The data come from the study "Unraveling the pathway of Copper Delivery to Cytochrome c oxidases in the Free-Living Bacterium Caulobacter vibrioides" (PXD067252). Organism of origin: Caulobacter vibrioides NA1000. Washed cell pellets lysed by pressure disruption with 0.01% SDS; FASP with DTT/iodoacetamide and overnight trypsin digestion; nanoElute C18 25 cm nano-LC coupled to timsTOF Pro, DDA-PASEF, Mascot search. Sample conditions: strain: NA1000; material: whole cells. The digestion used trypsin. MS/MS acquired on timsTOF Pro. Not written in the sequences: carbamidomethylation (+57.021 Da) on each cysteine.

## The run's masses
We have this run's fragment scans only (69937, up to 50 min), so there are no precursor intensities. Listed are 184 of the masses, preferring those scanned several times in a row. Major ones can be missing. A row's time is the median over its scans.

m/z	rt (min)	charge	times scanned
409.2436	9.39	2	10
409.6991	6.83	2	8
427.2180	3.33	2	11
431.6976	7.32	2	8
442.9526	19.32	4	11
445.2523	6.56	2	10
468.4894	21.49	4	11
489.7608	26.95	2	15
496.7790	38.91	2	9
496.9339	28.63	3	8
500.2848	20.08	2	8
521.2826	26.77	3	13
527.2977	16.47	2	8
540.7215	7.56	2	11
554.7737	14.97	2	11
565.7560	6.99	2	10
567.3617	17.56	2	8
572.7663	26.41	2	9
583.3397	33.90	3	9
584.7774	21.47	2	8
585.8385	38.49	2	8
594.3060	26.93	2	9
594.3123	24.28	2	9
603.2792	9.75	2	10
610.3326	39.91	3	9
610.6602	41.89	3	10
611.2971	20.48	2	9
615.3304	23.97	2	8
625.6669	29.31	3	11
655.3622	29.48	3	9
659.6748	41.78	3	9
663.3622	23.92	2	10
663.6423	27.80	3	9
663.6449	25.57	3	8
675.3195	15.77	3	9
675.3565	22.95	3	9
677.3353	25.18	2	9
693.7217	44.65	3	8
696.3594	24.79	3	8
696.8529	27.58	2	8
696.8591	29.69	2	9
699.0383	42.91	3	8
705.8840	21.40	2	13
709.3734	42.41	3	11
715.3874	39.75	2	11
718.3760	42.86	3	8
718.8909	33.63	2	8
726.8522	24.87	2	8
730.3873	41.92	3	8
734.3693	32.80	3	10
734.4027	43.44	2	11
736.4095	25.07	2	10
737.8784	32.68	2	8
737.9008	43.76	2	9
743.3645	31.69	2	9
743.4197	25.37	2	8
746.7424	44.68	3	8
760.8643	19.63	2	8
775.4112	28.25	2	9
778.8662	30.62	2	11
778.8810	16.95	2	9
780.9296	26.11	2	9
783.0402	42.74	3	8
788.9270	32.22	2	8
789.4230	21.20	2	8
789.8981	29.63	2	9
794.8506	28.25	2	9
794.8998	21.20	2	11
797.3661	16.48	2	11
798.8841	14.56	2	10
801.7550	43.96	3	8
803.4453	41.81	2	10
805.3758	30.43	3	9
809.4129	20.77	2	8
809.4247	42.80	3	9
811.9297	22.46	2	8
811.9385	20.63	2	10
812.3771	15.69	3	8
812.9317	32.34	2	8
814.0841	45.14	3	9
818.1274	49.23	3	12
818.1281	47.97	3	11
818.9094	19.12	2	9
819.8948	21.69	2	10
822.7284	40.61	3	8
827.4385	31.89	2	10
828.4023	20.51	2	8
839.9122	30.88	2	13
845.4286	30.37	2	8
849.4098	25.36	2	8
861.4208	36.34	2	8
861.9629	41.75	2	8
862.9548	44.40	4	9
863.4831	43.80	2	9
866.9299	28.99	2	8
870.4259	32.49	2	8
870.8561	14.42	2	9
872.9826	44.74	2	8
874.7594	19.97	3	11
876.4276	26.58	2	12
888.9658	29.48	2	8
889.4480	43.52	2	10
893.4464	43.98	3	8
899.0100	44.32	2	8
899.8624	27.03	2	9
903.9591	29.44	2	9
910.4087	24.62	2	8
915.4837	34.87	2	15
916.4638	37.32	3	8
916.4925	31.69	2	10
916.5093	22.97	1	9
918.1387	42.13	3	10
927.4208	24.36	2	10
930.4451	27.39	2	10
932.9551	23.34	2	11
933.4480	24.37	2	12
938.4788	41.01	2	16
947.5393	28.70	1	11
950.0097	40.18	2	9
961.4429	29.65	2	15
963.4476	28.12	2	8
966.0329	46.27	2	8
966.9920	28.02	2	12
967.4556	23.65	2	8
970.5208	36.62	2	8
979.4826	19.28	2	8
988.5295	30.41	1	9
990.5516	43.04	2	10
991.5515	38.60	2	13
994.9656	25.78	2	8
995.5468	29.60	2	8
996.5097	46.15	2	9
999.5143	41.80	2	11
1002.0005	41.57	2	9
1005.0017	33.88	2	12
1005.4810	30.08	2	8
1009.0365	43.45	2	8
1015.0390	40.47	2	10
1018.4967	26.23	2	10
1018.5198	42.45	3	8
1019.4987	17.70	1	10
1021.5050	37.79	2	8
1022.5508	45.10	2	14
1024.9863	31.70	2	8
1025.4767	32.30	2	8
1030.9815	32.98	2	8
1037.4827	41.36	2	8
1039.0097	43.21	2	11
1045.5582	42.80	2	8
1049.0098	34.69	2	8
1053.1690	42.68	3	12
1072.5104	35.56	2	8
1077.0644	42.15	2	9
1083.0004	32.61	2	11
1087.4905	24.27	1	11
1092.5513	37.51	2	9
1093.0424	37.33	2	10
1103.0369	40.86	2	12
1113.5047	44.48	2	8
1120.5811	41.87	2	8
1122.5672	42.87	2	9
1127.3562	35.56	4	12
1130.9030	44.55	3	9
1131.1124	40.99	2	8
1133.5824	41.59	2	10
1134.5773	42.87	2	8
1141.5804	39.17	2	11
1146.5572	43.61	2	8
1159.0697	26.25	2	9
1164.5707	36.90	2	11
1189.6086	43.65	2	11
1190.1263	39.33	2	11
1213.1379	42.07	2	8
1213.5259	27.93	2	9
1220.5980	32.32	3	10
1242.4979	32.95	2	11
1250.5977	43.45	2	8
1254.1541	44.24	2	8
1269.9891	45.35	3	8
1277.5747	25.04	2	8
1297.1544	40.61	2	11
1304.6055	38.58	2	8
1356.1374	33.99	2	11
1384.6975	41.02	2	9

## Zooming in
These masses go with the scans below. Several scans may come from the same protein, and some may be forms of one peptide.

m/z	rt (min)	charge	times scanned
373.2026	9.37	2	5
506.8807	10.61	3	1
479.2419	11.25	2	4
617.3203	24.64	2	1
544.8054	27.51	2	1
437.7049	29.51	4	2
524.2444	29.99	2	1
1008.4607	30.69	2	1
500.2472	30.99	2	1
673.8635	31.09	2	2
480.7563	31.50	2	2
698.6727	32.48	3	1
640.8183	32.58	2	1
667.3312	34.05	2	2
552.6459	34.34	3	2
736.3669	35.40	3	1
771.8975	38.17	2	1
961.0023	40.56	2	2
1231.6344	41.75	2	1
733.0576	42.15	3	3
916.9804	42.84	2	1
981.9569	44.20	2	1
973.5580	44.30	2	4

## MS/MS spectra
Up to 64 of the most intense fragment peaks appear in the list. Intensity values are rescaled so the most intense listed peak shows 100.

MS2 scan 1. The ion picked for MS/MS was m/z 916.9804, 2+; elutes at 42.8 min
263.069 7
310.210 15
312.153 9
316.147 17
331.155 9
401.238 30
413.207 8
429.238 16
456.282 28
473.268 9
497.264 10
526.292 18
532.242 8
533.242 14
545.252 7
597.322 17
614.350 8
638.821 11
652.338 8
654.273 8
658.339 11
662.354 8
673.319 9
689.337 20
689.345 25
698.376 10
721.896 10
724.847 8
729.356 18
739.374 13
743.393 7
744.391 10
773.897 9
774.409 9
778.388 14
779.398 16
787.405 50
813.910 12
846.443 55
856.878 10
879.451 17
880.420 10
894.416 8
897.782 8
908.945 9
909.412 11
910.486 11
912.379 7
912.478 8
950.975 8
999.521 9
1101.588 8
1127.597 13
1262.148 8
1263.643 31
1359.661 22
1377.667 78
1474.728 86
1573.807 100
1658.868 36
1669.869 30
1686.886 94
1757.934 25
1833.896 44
ID: LSDLFNRPFATDPVIAG
Assignment confidence: almost certain, 99%
Runners-up: none found
Protein: UDP-N-acetylmuramoyl-L-alanyl-D-glutamate--2,6-diaminopimelate ligase (murE, Q9A595)
Annotation:
m/z 1573.807: b14
m/z 1686.886: b15
m/z 1474.728: b13
m/z 1377.667: b12
m/z 846.443: b7
m/z 787.405: b14 2+
m/z 401.238: a4
m/z 1669.869: b15-NH3
m/z 456.282: y5
m/z 1757.934: b16
m/z 689.345: b12 2+
m/z 1359.661: b12-H2O
m/z 729.356: b13-NH3 2+
m/z 879.451: b16 2+
m/z 316.147: b3
m/z 429.238: b4
m/z 310.210: internal-PVI
m/z 778.388: b14-H2O 2+
m/z 312.153: internal-DPV
m/z 673.319: b6-NH3
m/z 532.242: internal-PFATD
m/z 413.207: internal-TDPV
m/z 743.393: y8

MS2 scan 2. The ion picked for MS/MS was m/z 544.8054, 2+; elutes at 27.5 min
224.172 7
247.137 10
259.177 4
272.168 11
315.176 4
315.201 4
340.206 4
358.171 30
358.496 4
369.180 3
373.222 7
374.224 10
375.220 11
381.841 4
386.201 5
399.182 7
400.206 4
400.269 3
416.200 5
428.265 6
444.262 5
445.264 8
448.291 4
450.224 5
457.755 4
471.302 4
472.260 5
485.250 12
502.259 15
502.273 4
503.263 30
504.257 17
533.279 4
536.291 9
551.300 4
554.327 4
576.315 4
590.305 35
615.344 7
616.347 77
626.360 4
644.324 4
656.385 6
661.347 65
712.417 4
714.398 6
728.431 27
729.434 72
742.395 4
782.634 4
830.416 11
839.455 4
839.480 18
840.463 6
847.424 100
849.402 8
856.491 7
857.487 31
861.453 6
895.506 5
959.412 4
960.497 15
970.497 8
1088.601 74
ID: KIWAGVQMR
Assignment confidence: almost certain, 99%
Runners-up: none found
Protein: NADH-quinone oxidoreductase subunit H (nuoH, Q9A6Y1)
Annotation:
m/z 847.424: y7
m/z 1088.601: precursor
m/z 661.347: y6
m/z 590.305: y5
m/z 960.497: y8
m/z 536.291: precursor-NH3 2+
m/z 224.172: b2-H2O
m/z 428.265: b3
m/z 644.324: y6-NH3
m/z 457.755: b8 2+
m/z 533.279: y4
m/z 400.269: a3
Probable second peptide in the scan: TGAQLLETPR, 2+, precursor 543.30. Ions: b4 358.171, y3 373.222, y4 502.259, y5 615.344, y6 728.431, y7 856.491

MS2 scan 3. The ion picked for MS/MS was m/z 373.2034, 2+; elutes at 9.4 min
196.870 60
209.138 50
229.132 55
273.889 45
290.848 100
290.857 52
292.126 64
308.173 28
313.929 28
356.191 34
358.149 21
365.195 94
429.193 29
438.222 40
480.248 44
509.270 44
ID: HVAGYAK
Assignment confidence: highly likely, 95%
Runners-up: none found
Protein: ATP-binding protein Uup (uup, Q45978)
Annotation:
m/z 365.195: b4
m/z 209.138: a2
m/z 509.270: y5
m/z 308.173: b3

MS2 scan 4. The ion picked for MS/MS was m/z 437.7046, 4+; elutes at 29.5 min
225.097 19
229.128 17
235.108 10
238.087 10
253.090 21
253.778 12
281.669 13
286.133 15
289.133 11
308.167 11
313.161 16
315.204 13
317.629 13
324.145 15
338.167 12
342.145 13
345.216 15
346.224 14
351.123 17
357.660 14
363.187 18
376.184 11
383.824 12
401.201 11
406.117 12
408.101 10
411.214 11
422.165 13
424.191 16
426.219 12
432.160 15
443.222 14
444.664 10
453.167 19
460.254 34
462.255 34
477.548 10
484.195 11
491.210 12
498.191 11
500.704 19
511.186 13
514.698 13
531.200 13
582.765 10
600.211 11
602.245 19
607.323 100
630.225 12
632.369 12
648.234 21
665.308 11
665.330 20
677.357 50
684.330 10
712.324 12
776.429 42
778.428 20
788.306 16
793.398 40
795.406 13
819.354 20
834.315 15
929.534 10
ID: IGHEEHDHWFDVAR
Assignment confidence: highly likely, 90%
Runners-up: none found
Protein: Acetyltransferase flmH (flmH, A0A0H3C854)
Annotation:
m/z 607.323: y5
m/z 793.398: y6
m/z 460.254: y4
m/z 229.128: y2-NH3
m/z 443.222: y4-NH3
m/z 308.167: b3
m/z 235.108: b6 3+
m/z 582.765: y9-H2O 2+

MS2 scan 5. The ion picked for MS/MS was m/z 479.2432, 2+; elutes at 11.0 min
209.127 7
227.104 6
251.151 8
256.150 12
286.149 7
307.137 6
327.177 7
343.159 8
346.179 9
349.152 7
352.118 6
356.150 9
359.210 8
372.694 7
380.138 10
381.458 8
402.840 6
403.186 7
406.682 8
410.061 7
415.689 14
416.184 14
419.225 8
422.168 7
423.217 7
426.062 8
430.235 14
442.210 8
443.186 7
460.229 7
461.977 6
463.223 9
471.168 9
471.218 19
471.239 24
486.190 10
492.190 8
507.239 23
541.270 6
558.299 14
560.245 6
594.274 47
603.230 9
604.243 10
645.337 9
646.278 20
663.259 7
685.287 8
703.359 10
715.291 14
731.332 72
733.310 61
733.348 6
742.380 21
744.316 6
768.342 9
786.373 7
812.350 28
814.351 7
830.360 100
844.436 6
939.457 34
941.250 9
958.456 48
ID: QSPSQASPR
Assignment confidence: highly likely, 90%
Runners-up: none found
Protein: TonB-dependent receptor (CCNA_01585, A0A0H3C7T0)
Annotation:
m/z 742.380: y7
m/z 558.299: y5
m/z 430.235: y4
m/z 645.337: y6
m/z 359.210: y3
m/z 541.270: y5-NH3

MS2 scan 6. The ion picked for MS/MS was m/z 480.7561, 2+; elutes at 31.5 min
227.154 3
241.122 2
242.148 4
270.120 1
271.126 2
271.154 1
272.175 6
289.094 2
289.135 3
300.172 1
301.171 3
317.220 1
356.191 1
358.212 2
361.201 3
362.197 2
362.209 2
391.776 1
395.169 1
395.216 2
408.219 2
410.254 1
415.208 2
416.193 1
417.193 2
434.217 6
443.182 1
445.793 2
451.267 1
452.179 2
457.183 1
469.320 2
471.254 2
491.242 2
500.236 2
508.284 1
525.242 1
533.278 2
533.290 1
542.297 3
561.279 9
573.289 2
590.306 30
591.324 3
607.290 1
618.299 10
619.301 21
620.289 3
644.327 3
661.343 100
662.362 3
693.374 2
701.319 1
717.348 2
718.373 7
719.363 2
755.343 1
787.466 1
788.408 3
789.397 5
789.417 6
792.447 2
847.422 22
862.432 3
Relative to scan 2, the neutral mass is about 128.10 Da lighter. Recurring here: scan 2's y4, y5, y6 and y7. Moved by the same mass: that scan's b3 to 300.172 (b2 here).
ID: IWAGVQMR
Assignment confidence: almost certain, 99%
Runners-up: none found
Protein: NADH-quinone oxidoreductase subunit H (nuoH, Q9A6Y1)
Annotation:
m/z 661.343: y6
m/z 590.306: y5
m/z 847.422: y7
m/z 272.175: a2
m/z 434.217: y3
m/z 289.135: y2-NH3
m/z 417.193: y3-NH3
m/z 533.290: y4
m/z 356.191: internal-AGVQ
m/z 416.193: internal-GVQM
m/z 300.172: b2

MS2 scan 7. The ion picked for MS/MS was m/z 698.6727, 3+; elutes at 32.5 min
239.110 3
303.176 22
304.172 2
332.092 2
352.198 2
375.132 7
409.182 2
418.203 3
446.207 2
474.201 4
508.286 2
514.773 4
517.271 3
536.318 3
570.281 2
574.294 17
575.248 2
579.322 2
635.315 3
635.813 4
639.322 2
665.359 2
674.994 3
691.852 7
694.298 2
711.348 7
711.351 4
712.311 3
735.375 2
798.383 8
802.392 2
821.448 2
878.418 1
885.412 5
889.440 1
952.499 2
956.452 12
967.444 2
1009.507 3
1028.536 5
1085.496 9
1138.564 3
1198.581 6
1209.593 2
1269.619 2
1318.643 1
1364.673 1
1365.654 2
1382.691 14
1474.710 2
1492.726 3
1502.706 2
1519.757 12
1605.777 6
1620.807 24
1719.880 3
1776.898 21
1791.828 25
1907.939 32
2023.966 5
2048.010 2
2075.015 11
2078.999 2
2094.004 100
ID: ADMGVTHLALEASSHGVDQR
Assignment confidence: almost certain, 99%
Runners-up: none found
Protein: UDP-N-acetylmuramoyl-L-alanyl-D-glutamate--2,6-diaminopimelate ligase (murE, Q9A595)
Annotation:
m/z 2094.004: precursor
m/z 1907.939: y18
m/z 1791.828: b18
m/z 1620.807: y15
m/z 303.176: y2
m/z 1776.898: y17
m/z 574.294: y5
m/z 1382.691: y13
m/z 956.452: y9
m/z 1519.757: y14
m/z 1085.496: y10
m/z 798.383: y7
m/z 375.132: b4
m/z 691.852: y13 2+
m/z 1198.581: y11
m/z 885.412: y8
m/z 711.351: y6
m/z 474.201: b5
m/z 635.813: y12 2+ 13C
m/z 418.203: y3
m/z 635.315: y12 2+
m/z 1138.564: b11
m/z 1719.880: y16
m/z 517.271: y4
m/z 674.994: y19 3+
m/z 712.311: b7
m/z 1009.507: b10
m/z 575.248: b6
m/z 1502.706: b15-H2O
m/z 802.392: y15-NH3 2+
m/z 446.207: a5
m/z 1209.593: b12
m/z 409.182: internal-HGVD
m/z 1269.619: y12
m/z 694.298: b7-H2O
m/z 352.198: internal-THL
m/z 1365.654: b14-H2O
m/z 878.418: b9-H2O

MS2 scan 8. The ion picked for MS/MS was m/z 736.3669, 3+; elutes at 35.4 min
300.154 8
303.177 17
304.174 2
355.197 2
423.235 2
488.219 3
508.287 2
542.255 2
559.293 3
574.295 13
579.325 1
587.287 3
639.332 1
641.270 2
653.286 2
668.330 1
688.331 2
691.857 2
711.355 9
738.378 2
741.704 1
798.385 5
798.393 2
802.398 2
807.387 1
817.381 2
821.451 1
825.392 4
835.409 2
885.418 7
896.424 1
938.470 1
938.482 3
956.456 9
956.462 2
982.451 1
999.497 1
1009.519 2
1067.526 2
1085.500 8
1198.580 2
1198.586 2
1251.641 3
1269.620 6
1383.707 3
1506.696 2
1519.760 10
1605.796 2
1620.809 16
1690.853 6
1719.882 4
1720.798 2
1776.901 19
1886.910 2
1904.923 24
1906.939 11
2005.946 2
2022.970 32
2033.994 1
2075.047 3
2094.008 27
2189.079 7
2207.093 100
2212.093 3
Against scan 7, the neutral mass is about 113.08 Da heavier. The peaks in common include scan 7's y10, y11, y12, y13 2+, y14, y15, y16 and y17. Moved by the same mass: scan 7's b4 to 488.219 (b5 here), b5 to 587.287 (b6 here), b6 to 688.331 (b7 here), b7 to 825.392 (b8 here), b11 to 1251.641 (b12 here).
ID: LADMGVTHLALEASSHGVDQR
Assignment confidence: almost certain, 99%
Runners-up: none found
Protein: UDP-N-acetylmuramoyl-L-alanyl-D-glutamate--2,6-diaminopimelate ligase (murE, Q9A595)
Annotation:
m/z 2207.093: precursor
m/z 2022.970: y19
m/z 2094.008: y20
m/z 1904.923: b19
m/z 1776.901: y17
m/z 303.177: y2
m/z 1620.809: y15
m/z 574.295: y5
m/z 1519.760: y14
m/z 711.355: y6
m/z 956.456: y9
m/z 300.154: b3
m/z 1085.500: y10
m/z 885.418: y8
m/z 1269.620: y12
m/z 798.385: y7
m/z 825.392: b8
m/z 1719.882: y16
m/z 559.293: a6
m/z 488.219: b5
m/z 587.287: b6
m/z 1251.641: b12
m/z 938.482: b9
m/z 1009.519: b10
m/z 691.857: y13 2+
m/z 423.235: internal-THLA
m/z 802.398: y15-NH3 2+
m/z 2005.946: y19-NH3
m/z 688.331: b7
m/z 1198.580: y11
m/z 1886.910: b19-H2O
m/z 807.387: b8-H2O

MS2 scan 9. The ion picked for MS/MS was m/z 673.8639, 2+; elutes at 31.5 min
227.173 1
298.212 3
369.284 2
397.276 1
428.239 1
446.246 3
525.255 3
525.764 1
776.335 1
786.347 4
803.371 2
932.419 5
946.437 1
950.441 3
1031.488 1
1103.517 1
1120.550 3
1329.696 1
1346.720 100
ID: LIAVFGAGGDRDR
Assignment confidence: highly likely, 90%
Runners-up: none found
Protein: UDP-N-acetylmuramoyl-L-alanyl-D-glutamate--2,6-diaminopimelate ligase (murE, Q9A595)
Annotation:
m/z 1346.720: precursor
m/z 932.419: y9-H2O
m/z 786.347: y8-NH3
m/z 525.255: y10 2+
m/z 950.441: y9
m/z 1120.550: y11
m/z 446.246: y3
m/z 298.212: b3
m/z 369.284: a4
m/z 803.371: y8
m/z 428.239: y3-H2O
m/z 227.173: b2
m/z 1103.517: y11-NH3
m/z 397.276: b4
m/z 1031.488: y10-H2O

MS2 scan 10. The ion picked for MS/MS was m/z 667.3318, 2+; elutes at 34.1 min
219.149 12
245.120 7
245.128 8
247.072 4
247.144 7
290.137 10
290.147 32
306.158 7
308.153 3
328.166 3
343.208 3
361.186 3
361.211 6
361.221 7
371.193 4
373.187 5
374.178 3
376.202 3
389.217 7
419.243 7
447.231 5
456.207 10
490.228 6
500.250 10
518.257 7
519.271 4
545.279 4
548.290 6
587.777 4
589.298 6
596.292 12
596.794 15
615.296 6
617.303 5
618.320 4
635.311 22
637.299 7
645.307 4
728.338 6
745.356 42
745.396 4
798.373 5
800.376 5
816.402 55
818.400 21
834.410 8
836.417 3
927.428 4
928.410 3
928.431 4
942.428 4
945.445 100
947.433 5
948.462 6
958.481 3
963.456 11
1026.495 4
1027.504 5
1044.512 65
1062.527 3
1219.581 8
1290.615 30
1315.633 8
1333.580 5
ID: AAFVEAQS[-18.0106]ELMR
Assignment confidence: more likely than not, 70%
Runners-up: none of these [less likely, 30%]
Protein: Small ribosomal subunit protein bS20 (rpsT, B8GWW4), if the peptide is right
Annotation:
m/z 945.445: y8
m/z 1044.512: y9
m/z 816.402: y7
m/z 745.356: y6
m/z 290.147: b3
m/z 596.794: y10 2+ 13C
m/z 219.149: internal-FV-CO
m/z 596.292: y10 2+
m/z 500.250: b5-H2O
m/z 389.217: b4
m/z 419.243: y3
m/z 247.144: internal-FV
m/z 361.221: a4
m/z 518.257: b5
m/z 306.158: y2
m/z 728.338: y6-NH3
m/z 548.290: y4
m/z 589.298: b6
m/z 617.303: y5
m/z 1027.504: y9-NH3
m/z 373.187: y6 2+
m/z 587.777: y10-NH3 2+
m/z 928.431: y8-H2O 13C
m/z 1026.495: y9-H2O
m/z 927.428: y8-H2O
m/z 928.410: y8-NH3

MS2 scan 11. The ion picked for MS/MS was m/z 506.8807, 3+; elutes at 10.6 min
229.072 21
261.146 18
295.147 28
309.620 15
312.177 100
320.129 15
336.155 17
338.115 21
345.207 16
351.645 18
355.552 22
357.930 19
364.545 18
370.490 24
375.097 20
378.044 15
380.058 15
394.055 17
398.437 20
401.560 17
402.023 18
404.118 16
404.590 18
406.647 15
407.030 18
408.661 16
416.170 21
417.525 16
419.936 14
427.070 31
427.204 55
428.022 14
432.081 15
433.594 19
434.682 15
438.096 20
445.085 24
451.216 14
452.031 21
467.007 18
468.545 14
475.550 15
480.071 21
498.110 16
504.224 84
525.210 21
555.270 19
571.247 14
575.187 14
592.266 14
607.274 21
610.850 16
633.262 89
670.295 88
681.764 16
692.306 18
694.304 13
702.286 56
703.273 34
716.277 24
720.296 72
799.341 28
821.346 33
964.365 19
ID: MRTDESEDQDHR
Assignment confidence: almost certain, 99%
Runners-up: none found
Protein: tRNA-specific adenosine deaminase (tadA, A0A0H3C334)
Annotation:
m/z 312.177: y2
m/z 633.262: b5
m/z 670.295: y5
m/z 504.224: b4
m/z 720.296: b6
m/z 702.286: b6-H2O
m/z 427.204: y3
m/z 703.273: b6-NH3
m/z 295.147: y2-NH3
m/z 799.341: y6
m/z 416.170: b7-H2O 2+
m/z 555.270: y4
m/z 964.365: b8
m/z 351.645: b6-H2O 2+
m/z 692.306: a6
m/z 434.682: y7-H2O 2+
m/z 694.304: y11 2+

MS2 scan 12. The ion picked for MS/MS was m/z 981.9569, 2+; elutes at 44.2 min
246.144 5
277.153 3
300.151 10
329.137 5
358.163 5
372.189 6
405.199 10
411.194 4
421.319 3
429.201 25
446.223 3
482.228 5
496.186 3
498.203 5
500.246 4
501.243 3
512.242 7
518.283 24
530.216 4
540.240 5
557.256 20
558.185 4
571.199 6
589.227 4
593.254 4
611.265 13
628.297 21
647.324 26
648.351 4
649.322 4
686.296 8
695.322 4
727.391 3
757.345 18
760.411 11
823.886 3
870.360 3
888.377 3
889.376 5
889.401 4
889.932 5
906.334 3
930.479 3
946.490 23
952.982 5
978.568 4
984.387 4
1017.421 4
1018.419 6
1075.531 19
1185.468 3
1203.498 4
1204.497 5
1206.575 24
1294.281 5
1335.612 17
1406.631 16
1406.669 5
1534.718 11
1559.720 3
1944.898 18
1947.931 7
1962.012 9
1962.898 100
ID: ADLEQAEMEWLELEEK
Assignment confidence: almost certain, 99%
Runners-up: none found
Protein: ATP-binding protein Uup (uup, Q45978)
Annotation:
m/z 1962.898: precursor
m/z 647.324: y5
m/z 429.201: b4
m/z 518.283: y4
m/z 1206.575: y9
m/z 946.490: y7
m/z 628.297: b6
m/z 557.256: b5
m/z 1075.531: y8
m/z 757.345: b7
m/z 1335.612: y10
m/z 611.265: b6-NH3
m/z 760.411: y6
m/z 1534.718: y12
m/z 405.199: y3
m/z 300.151: b3
m/z 1406.669: y11
m/z 358.163: internal-DLE
m/z 411.194: b4-H2O
m/z 1017.421: b9
m/z 695.322: y11-NH3 2+
m/z 1203.498: b10
m/z 888.377: b8
m/z 870.360: b8-H2O

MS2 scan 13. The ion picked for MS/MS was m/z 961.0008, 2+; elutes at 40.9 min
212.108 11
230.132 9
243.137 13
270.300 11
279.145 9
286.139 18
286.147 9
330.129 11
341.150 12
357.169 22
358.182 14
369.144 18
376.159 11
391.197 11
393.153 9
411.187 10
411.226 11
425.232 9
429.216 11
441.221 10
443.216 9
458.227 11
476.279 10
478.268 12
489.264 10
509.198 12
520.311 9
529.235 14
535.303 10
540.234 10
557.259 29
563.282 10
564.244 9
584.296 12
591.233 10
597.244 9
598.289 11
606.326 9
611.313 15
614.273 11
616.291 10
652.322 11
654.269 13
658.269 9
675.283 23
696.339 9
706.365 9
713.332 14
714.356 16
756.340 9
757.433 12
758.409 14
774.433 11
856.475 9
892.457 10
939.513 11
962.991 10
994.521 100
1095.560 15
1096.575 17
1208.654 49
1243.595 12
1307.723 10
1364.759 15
ID: NLEAEGVITGYTALVDQK
Assignment confidence: highly likely, 90%
Runners-up: none found
Protein: AsnC-family transcriptional regulator (CCNA_03270, A0A0H3CEG3)
Annotation:
m/z 994.521: y9
m/z 1208.654: y11
m/z 557.259: b5
m/z 286.139: internal-EGV
m/z 1364.759: y13
m/z 1095.560: y10
m/z 713.332: b7
m/z 330.129: internal-EAE
m/z 614.273: b6
m/z 774.433: y7
m/z 411.187: b4-NH3
m/z 489.264: y4
m/z 540.234: b5-NH3
m/z 1307.723: y12
m/z 597.244: b6-NH3
m/z 443.216: internal-LEAE

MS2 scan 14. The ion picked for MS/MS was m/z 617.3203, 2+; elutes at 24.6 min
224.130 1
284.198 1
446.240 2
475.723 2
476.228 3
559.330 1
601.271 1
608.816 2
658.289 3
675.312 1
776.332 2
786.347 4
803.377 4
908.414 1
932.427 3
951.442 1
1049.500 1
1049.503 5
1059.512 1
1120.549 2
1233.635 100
Relative to scan 9, this peptide measures about 113.09 Da lighter. Recurring here: that scan's y3, y8 and y11.
ID: IAVFGAGGDRDR
Assignment confidence: almost certain, 99%
Runners-up: none found
Protein: UDP-N-acetylmuramoyl-L-alanyl-D-glutamate--2,6-diaminopimelate ligase (murE, Q9A595)
Annotation:
m/z 1233.635: precursor
m/z 1049.503: y10
m/z 786.347: y8-NH3
m/z 803.377: y8
m/z 658.289: y6-NH3
m/z 932.427: y9-H2O
m/z 1120.549: y11
m/z 446.240: y3
m/z 475.723: y9 2+
m/z 608.816: precursor-NH3 2+
m/z 675.312: y6
m/z 1059.512: b11
m/z 559.330: b6
m/z 601.271: y5-NH3
m/z 284.198: b3

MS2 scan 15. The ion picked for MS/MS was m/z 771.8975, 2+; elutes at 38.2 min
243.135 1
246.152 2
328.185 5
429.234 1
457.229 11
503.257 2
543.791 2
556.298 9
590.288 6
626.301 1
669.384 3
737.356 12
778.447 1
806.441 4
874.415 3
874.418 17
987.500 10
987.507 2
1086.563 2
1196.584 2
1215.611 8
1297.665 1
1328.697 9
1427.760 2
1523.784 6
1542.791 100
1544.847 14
ID: DVIEVLHFSGAEAR
Assignment confidence: almost certain, 99%
Runners-up: none found
Protein: Cell division protein FtsX (ftsX, A0A0H3C8Q6)
Annotation:
m/z 1542.791: precursor
m/z 737.356: y7
m/z 457.229: b4
m/z 987.500: y9
m/z 556.298: b5
m/z 1328.697: y12
m/z 1215.611: y11
m/z 590.288: y6
m/z 328.185: b3
m/z 806.441: b7
m/z 669.384: b6
m/z 874.415: y8
m/z 503.257: y5
m/z 543.791: y10 2+
m/z 1427.760: y13
m/z 1086.563: y10
m/z 246.152: y2
m/z 429.234: a4
m/z 778.447: a7

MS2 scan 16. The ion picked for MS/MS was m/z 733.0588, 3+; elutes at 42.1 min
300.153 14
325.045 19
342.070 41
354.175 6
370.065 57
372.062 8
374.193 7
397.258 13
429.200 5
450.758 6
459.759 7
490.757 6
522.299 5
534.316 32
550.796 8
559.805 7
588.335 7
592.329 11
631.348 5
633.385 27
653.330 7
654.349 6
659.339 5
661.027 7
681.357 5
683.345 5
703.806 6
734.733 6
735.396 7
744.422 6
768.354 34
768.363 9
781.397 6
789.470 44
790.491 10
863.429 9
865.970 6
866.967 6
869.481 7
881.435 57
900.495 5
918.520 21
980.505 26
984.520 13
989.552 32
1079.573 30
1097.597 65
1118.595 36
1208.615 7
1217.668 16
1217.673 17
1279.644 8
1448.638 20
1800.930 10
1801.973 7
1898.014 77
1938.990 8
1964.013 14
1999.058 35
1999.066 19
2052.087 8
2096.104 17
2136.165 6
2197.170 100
ID: TPTPAGQDLVVEAEGVVHHLK
Assignment confidence: almost certain, 99%
Runners-up: none found
Protein: UDP-N-acetylmuramoyl-L-alanyl-D-glutamate--2,6-diaminopimelate ligase (murE, Q9A595)
Annotation:
m/z 2197.170: precursor
m/z 1898.014: y18
m/z 881.435: b9
m/z 789.470: y7
m/z 1118.595: y10
m/z 1999.058: y19
m/z 768.354: b8
m/z 534.316: y4
m/z 989.552: y9
m/z 1079.573: b11
m/z 633.385: y5
m/z 980.505: b10
m/z 918.520: y8
m/z 2096.104: y20
m/z 1217.668: y11
m/z 300.153: b3
m/z 397.258: y3
m/z 1800.930: b18
m/z 863.429: b9-H2O
m/z 1279.644: b13
m/z 550.796: y10-H2O 2+
m/z 653.330: b7
m/z 559.805: y10 2+
m/z 374.193: internal-VHH
m/z 459.759: y8 2+
m/z 1208.615: b12
m/z 450.758: y8-H2O 2+
m/z 354.175: internal-PAGQ
m/z 900.495: y8-H2O
m/z 429.200: internal-VEAE

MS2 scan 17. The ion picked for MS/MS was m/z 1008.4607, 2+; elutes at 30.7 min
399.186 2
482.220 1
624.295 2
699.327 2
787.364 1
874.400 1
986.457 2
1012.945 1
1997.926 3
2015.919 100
ID: APTETAQGSGELSYGSFDAK
Assignment confidence: highly likely, 90%
Runners-up: none found
Protein: TonB-dependent receptor (CCNA_01585, A0A0H3C7T0)
Annotation:
m/z 2015.919: precursor
m/z 624.295: y6
m/z 399.186: b4
m/z 699.327: b7
m/z 874.400: y8
m/z 482.220: b5-H2O
m/z 787.364: y7

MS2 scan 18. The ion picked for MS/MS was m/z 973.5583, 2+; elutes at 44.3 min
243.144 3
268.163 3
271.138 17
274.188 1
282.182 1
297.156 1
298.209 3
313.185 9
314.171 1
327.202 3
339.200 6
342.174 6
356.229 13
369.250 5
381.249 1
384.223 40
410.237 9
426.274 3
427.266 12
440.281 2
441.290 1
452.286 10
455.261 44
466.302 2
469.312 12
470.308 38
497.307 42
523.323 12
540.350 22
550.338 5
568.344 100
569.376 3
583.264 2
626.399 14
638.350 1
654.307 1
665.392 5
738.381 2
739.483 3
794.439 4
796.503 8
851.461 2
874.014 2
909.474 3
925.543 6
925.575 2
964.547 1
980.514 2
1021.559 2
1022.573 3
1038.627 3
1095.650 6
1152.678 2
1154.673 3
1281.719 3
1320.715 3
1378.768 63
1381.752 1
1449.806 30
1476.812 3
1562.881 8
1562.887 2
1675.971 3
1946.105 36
ID: GAAAILAPEGGLEGLGVPVVR
Assignment confidence: almost certain, 99%
Runners-up: none found
Protein: UDP-N-acetylmuramoyl-L-alanyl-D-glutamate--2,6-diaminopimelate ligase (murE, Q9A595)
Annotation:
m/z 568.344: b7
m/z 1378.768: y14
m/z 497.307: b6
m/z 384.223: b5
m/z 470.308: y4
m/z 1946.105: precursor
m/z 1449.806: y15
m/z 540.350: a7
m/z 271.138: b4
m/z 626.399: y6
m/z 356.229: y3-NH3
m/z 469.312: a6
m/z 796.503: y8
m/z 925.543: y9
m/z 1095.650: y11
m/z 550.338: b7-H2O
m/z 369.250: internal-AAIL
m/z 665.392: b8
m/z 794.439: b9
m/z 1038.627: y10
m/z 243.144: a4
m/z 327.202: internal-AAAI
m/z 739.483: y7
m/z 1476.812: b17
m/z 1320.715: b15
m/z 569.376: y5
m/z 1281.719: y13
m/z 1675.971: y17
m/z 851.461: b10
m/z 1152.678: y12
m/z 1021.559: b12
m/z 1562.887: y16
m/z 874.014: y18 2+
m/z 282.182: internal-LAP
m/z 964.547: precursor-H2O 2+
m/z 274.188: y2

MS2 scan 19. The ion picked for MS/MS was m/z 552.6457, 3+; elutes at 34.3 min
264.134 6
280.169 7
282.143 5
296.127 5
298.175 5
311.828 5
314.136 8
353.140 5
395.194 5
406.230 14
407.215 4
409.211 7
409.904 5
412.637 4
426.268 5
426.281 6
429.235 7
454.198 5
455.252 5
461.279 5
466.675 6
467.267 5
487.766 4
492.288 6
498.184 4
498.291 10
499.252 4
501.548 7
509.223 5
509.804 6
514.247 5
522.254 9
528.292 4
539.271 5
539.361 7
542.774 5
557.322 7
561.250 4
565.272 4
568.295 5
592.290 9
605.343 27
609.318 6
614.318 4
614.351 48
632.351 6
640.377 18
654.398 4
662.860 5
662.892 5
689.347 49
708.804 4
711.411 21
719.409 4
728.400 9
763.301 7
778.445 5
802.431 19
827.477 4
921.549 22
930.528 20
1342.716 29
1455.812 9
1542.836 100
ID: LSIDPTVKLPADSTAK
Assignment confidence: almost certain, 99%
Runners-up: none found
Protein: Organic solvent resistance transport system Ttg2C protein (CCNA_03808, A0A0H3CE51)
Annotation:
m/z 1542.836: y15
m/z 689.347: y7
m/z 614.351: y12 2+
m/z 1342.716: y13
m/z 605.343: y12-H2O 2+
m/z 930.528: y9
m/z 802.431: y8
m/z 406.230: y4
m/z 728.400: y14 2+
m/z 1455.812: y14
m/z 592.290: y6
m/z 314.136: internal-DPT
m/z 429.235: b4
m/z 609.318: b6-H2O
m/z 296.127: internal-DPT-H2O
m/z 662.860: y13-H2O 2+
m/z 298.175: internal-PTV
m/z 426.268: internal-PTVK
m/z 719.409: y14-H2O 2+

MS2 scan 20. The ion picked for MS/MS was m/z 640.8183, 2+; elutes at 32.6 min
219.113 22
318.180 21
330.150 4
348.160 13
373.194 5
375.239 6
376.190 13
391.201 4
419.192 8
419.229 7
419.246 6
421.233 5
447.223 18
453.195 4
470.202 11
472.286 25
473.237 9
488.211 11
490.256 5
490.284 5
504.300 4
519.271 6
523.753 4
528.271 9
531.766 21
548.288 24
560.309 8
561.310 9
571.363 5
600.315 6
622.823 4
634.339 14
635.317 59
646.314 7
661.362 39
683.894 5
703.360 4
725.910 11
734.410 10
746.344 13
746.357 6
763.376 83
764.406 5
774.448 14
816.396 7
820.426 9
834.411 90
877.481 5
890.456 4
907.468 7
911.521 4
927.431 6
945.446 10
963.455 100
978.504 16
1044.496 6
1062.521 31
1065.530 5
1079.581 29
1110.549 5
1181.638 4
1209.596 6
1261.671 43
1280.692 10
ID: AFVEAQSELMR
Assignment confidence: almost certain, 99%
Runners-up: none found
Protein: Small ribosomal subunit protein bS20 (rpsT, B8GWW4)
Annotation:
m/z 963.455: y8
m/z 834.411: y7
m/z 763.376: y6
m/z 635.317: y5
m/z 1062.521: y9
m/z 548.288: y4
m/z 219.113: b2
m/z 318.180: b3
m/z 531.766: y9 2+
m/z 447.223: b4
m/z 746.344: y6-NH3
m/z 945.446: y8-H2O
m/z 419.229: a4
m/z 816.396: y7-H2O
m/z 646.314: b6
m/z 1209.596: y10
m/z 419.246: y3
m/z 1044.496: y9-H2O

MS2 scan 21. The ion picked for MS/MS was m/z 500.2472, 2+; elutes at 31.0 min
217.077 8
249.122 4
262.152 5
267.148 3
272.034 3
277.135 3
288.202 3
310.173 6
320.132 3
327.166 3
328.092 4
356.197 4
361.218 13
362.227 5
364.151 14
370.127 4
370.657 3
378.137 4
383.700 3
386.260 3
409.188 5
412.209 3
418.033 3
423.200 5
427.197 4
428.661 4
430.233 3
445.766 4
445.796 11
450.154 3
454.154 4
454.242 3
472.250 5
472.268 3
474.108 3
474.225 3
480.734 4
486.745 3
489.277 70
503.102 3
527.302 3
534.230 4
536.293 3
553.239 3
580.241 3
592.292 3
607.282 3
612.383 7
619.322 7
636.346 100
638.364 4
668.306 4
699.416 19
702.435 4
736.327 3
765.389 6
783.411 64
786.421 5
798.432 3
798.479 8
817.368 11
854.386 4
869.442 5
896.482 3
ID: SEFFQVSR
Assignment confidence: almost certain, 99%
Runners-up: none found
Protein: Cell division protein FtsX (ftsX, A0A0H3C8Q6)
Annotation:
m/z 636.346: y5
m/z 489.277: y4
m/z 783.411: y6
m/z 364.151: b3
m/z 361.218: y3
m/z 619.322: y5-NH3
m/z 765.389: y6-H2O
m/z 472.250: y4-NH3
m/z 262.152: y2
m/z 423.200: internal-FFQ
m/z 383.700: y6-NH3 2+

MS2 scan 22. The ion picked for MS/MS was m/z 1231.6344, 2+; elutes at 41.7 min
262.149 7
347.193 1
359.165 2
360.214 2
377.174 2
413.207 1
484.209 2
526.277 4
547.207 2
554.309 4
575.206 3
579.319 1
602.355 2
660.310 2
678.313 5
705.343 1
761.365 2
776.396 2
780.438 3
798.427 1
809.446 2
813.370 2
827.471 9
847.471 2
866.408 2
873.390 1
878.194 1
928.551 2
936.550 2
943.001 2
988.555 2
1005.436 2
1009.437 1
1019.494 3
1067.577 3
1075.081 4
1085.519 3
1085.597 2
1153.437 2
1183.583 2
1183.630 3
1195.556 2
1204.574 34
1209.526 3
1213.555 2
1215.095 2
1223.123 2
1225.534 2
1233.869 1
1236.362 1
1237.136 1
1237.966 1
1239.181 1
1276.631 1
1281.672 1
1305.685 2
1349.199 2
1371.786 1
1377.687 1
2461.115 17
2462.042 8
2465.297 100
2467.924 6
ID: LSDLFNRPFATDPVIAGVTADSR
Assignment confidence: highly likely, 90%
Runners-up: none found
Protein: UDP-N-acetylmuramoyl-L-alanyl-D-glutamate--2,6-diaminopimelate ligase (murE, Q9A595)
Annotation:
m/z 262.149: y2
m/z 1067.577: y11-H2O
m/z 377.174: y3
m/z 1085.597: y11
m/z 359.165: y3-H2O
m/z 776.396: y8
m/z 1183.583: y12-NH3
m/z 988.555: y10
m/z 1223.123: precursor-NH3 2+
m/z 705.343: y7
m/z 1377.687: b12

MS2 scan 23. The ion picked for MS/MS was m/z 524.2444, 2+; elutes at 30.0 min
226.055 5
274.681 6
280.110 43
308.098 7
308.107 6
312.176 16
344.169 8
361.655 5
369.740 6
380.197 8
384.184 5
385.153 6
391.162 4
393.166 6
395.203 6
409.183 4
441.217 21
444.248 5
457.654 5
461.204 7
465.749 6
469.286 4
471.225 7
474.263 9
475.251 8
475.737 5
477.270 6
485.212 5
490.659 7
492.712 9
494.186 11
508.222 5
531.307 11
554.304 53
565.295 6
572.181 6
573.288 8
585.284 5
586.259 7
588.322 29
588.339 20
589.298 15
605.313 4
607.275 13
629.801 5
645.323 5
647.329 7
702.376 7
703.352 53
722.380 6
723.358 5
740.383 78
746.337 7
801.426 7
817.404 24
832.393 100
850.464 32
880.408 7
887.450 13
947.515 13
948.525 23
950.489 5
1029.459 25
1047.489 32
ID: CFWLEHR
Assignment confidence: almost certain, 99%
Runners-up: none found
Protein: ATP-binding protein Uup (uup, Q45978)
Annotation:
m/z 740.383: y5
m/z 554.304: y4
m/z 280.110: a2
m/z 1047.489: precursor
m/z 441.217: y3
m/z 312.176: y2
m/z 607.275: b4
m/z 887.450: y6
m/z 494.186: b3
m/z 722.380: y5-H2O
m/z 308.107: b2
m/z 723.358: y5-NH3

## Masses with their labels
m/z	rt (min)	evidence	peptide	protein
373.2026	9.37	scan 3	HVAGYAK	uup
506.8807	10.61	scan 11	MRTDESEDQDHR	tadA
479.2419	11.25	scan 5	QSPSQASPR	TonB-dependent receptor (A0A0H3C7T0)
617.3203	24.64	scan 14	IAVFGAGGDRDR	murE
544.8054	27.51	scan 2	KIWAGVQMR	nuoH
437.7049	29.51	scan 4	IGHEEHDHWFDVAR	flmH
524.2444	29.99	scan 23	CFWLEHR	uup
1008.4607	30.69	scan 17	APTETAQGSGELSYGSFDAK	TonB-dependent receptor (A0A0H3C7T0)
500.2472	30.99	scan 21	SEFFQVSR	ftsX
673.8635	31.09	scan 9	LIAVFGAGGDRDR	murE
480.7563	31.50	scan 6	IWAGVQMR	nuoH
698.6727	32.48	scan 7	ADMGVTHLALEASSHGVDQR	murE
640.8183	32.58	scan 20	AFVEAQSELMR	rpsT
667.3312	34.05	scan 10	AAFVEAQS[-18.0106]ELMR (uncertain)	rpsT, if the peptide is right
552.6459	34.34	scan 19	LSIDPTVKLPADSTAK	Organic solvent resistance transport system Ttg2C protein (A0A0H3CE51)
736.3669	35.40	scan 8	LADMGVTHLALEASSHGVDQR	murE
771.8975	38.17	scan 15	DVIEVLHFSGAEAR	ftsX
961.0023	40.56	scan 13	NLEAEGVITGYTALVDQK	AsnC-family transcriptional regulator (A0A0H3CEG3)
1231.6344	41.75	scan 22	LSDLFNRPFATDPVIAGVTADSR	murE
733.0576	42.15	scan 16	TPTPAGQDLVVEAEGVVHHLK	murE
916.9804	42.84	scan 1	LSDLFNRPFATDPVIAG	murE
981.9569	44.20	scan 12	ADLEQAEMEWLELEEK	uup
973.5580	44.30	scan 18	GAAAILAPEGGLEGLGVPVVR	murE

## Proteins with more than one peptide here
- Scans 1, 7, 8, 9, 14, 16, 18 and 22: 8 peptides of UDP-N-acetylmuramoyl-L-alanyl-D-glutamate--2,6-diaminopimelate ligase (murE, Q9A595). These scans cover residues 5-27, 56-76, 166-186, 272-292 and 373-385 of its 486 residues.
- Scans 2 and 6: 2 peptides of NADH-quinone oxidoreductase subunit H (nuoH, Q9A6Y1). These scans cover residues 40-48 of its 356 residues.
- Scans 3, 12 and 23: 3 peptides of ATP-binding protein Uup (uup, Q45978). These scans cover residues 187-193, 385-391 and 587-602 of its 608 residues.
- Scans 5 and 17: 2 peptides of TonB-dependent receptor (CCNA_01585, A0A0H3C7T0). These scans cover residues 164-183 and 452-460 of its 693 residues.
- Scans 15 and 21: 2 peptides of Cell division protein FtsX (ftsX, A0A0H3C8Q6). These scans cover residues 2-9 and 202-215 of its 297 residues.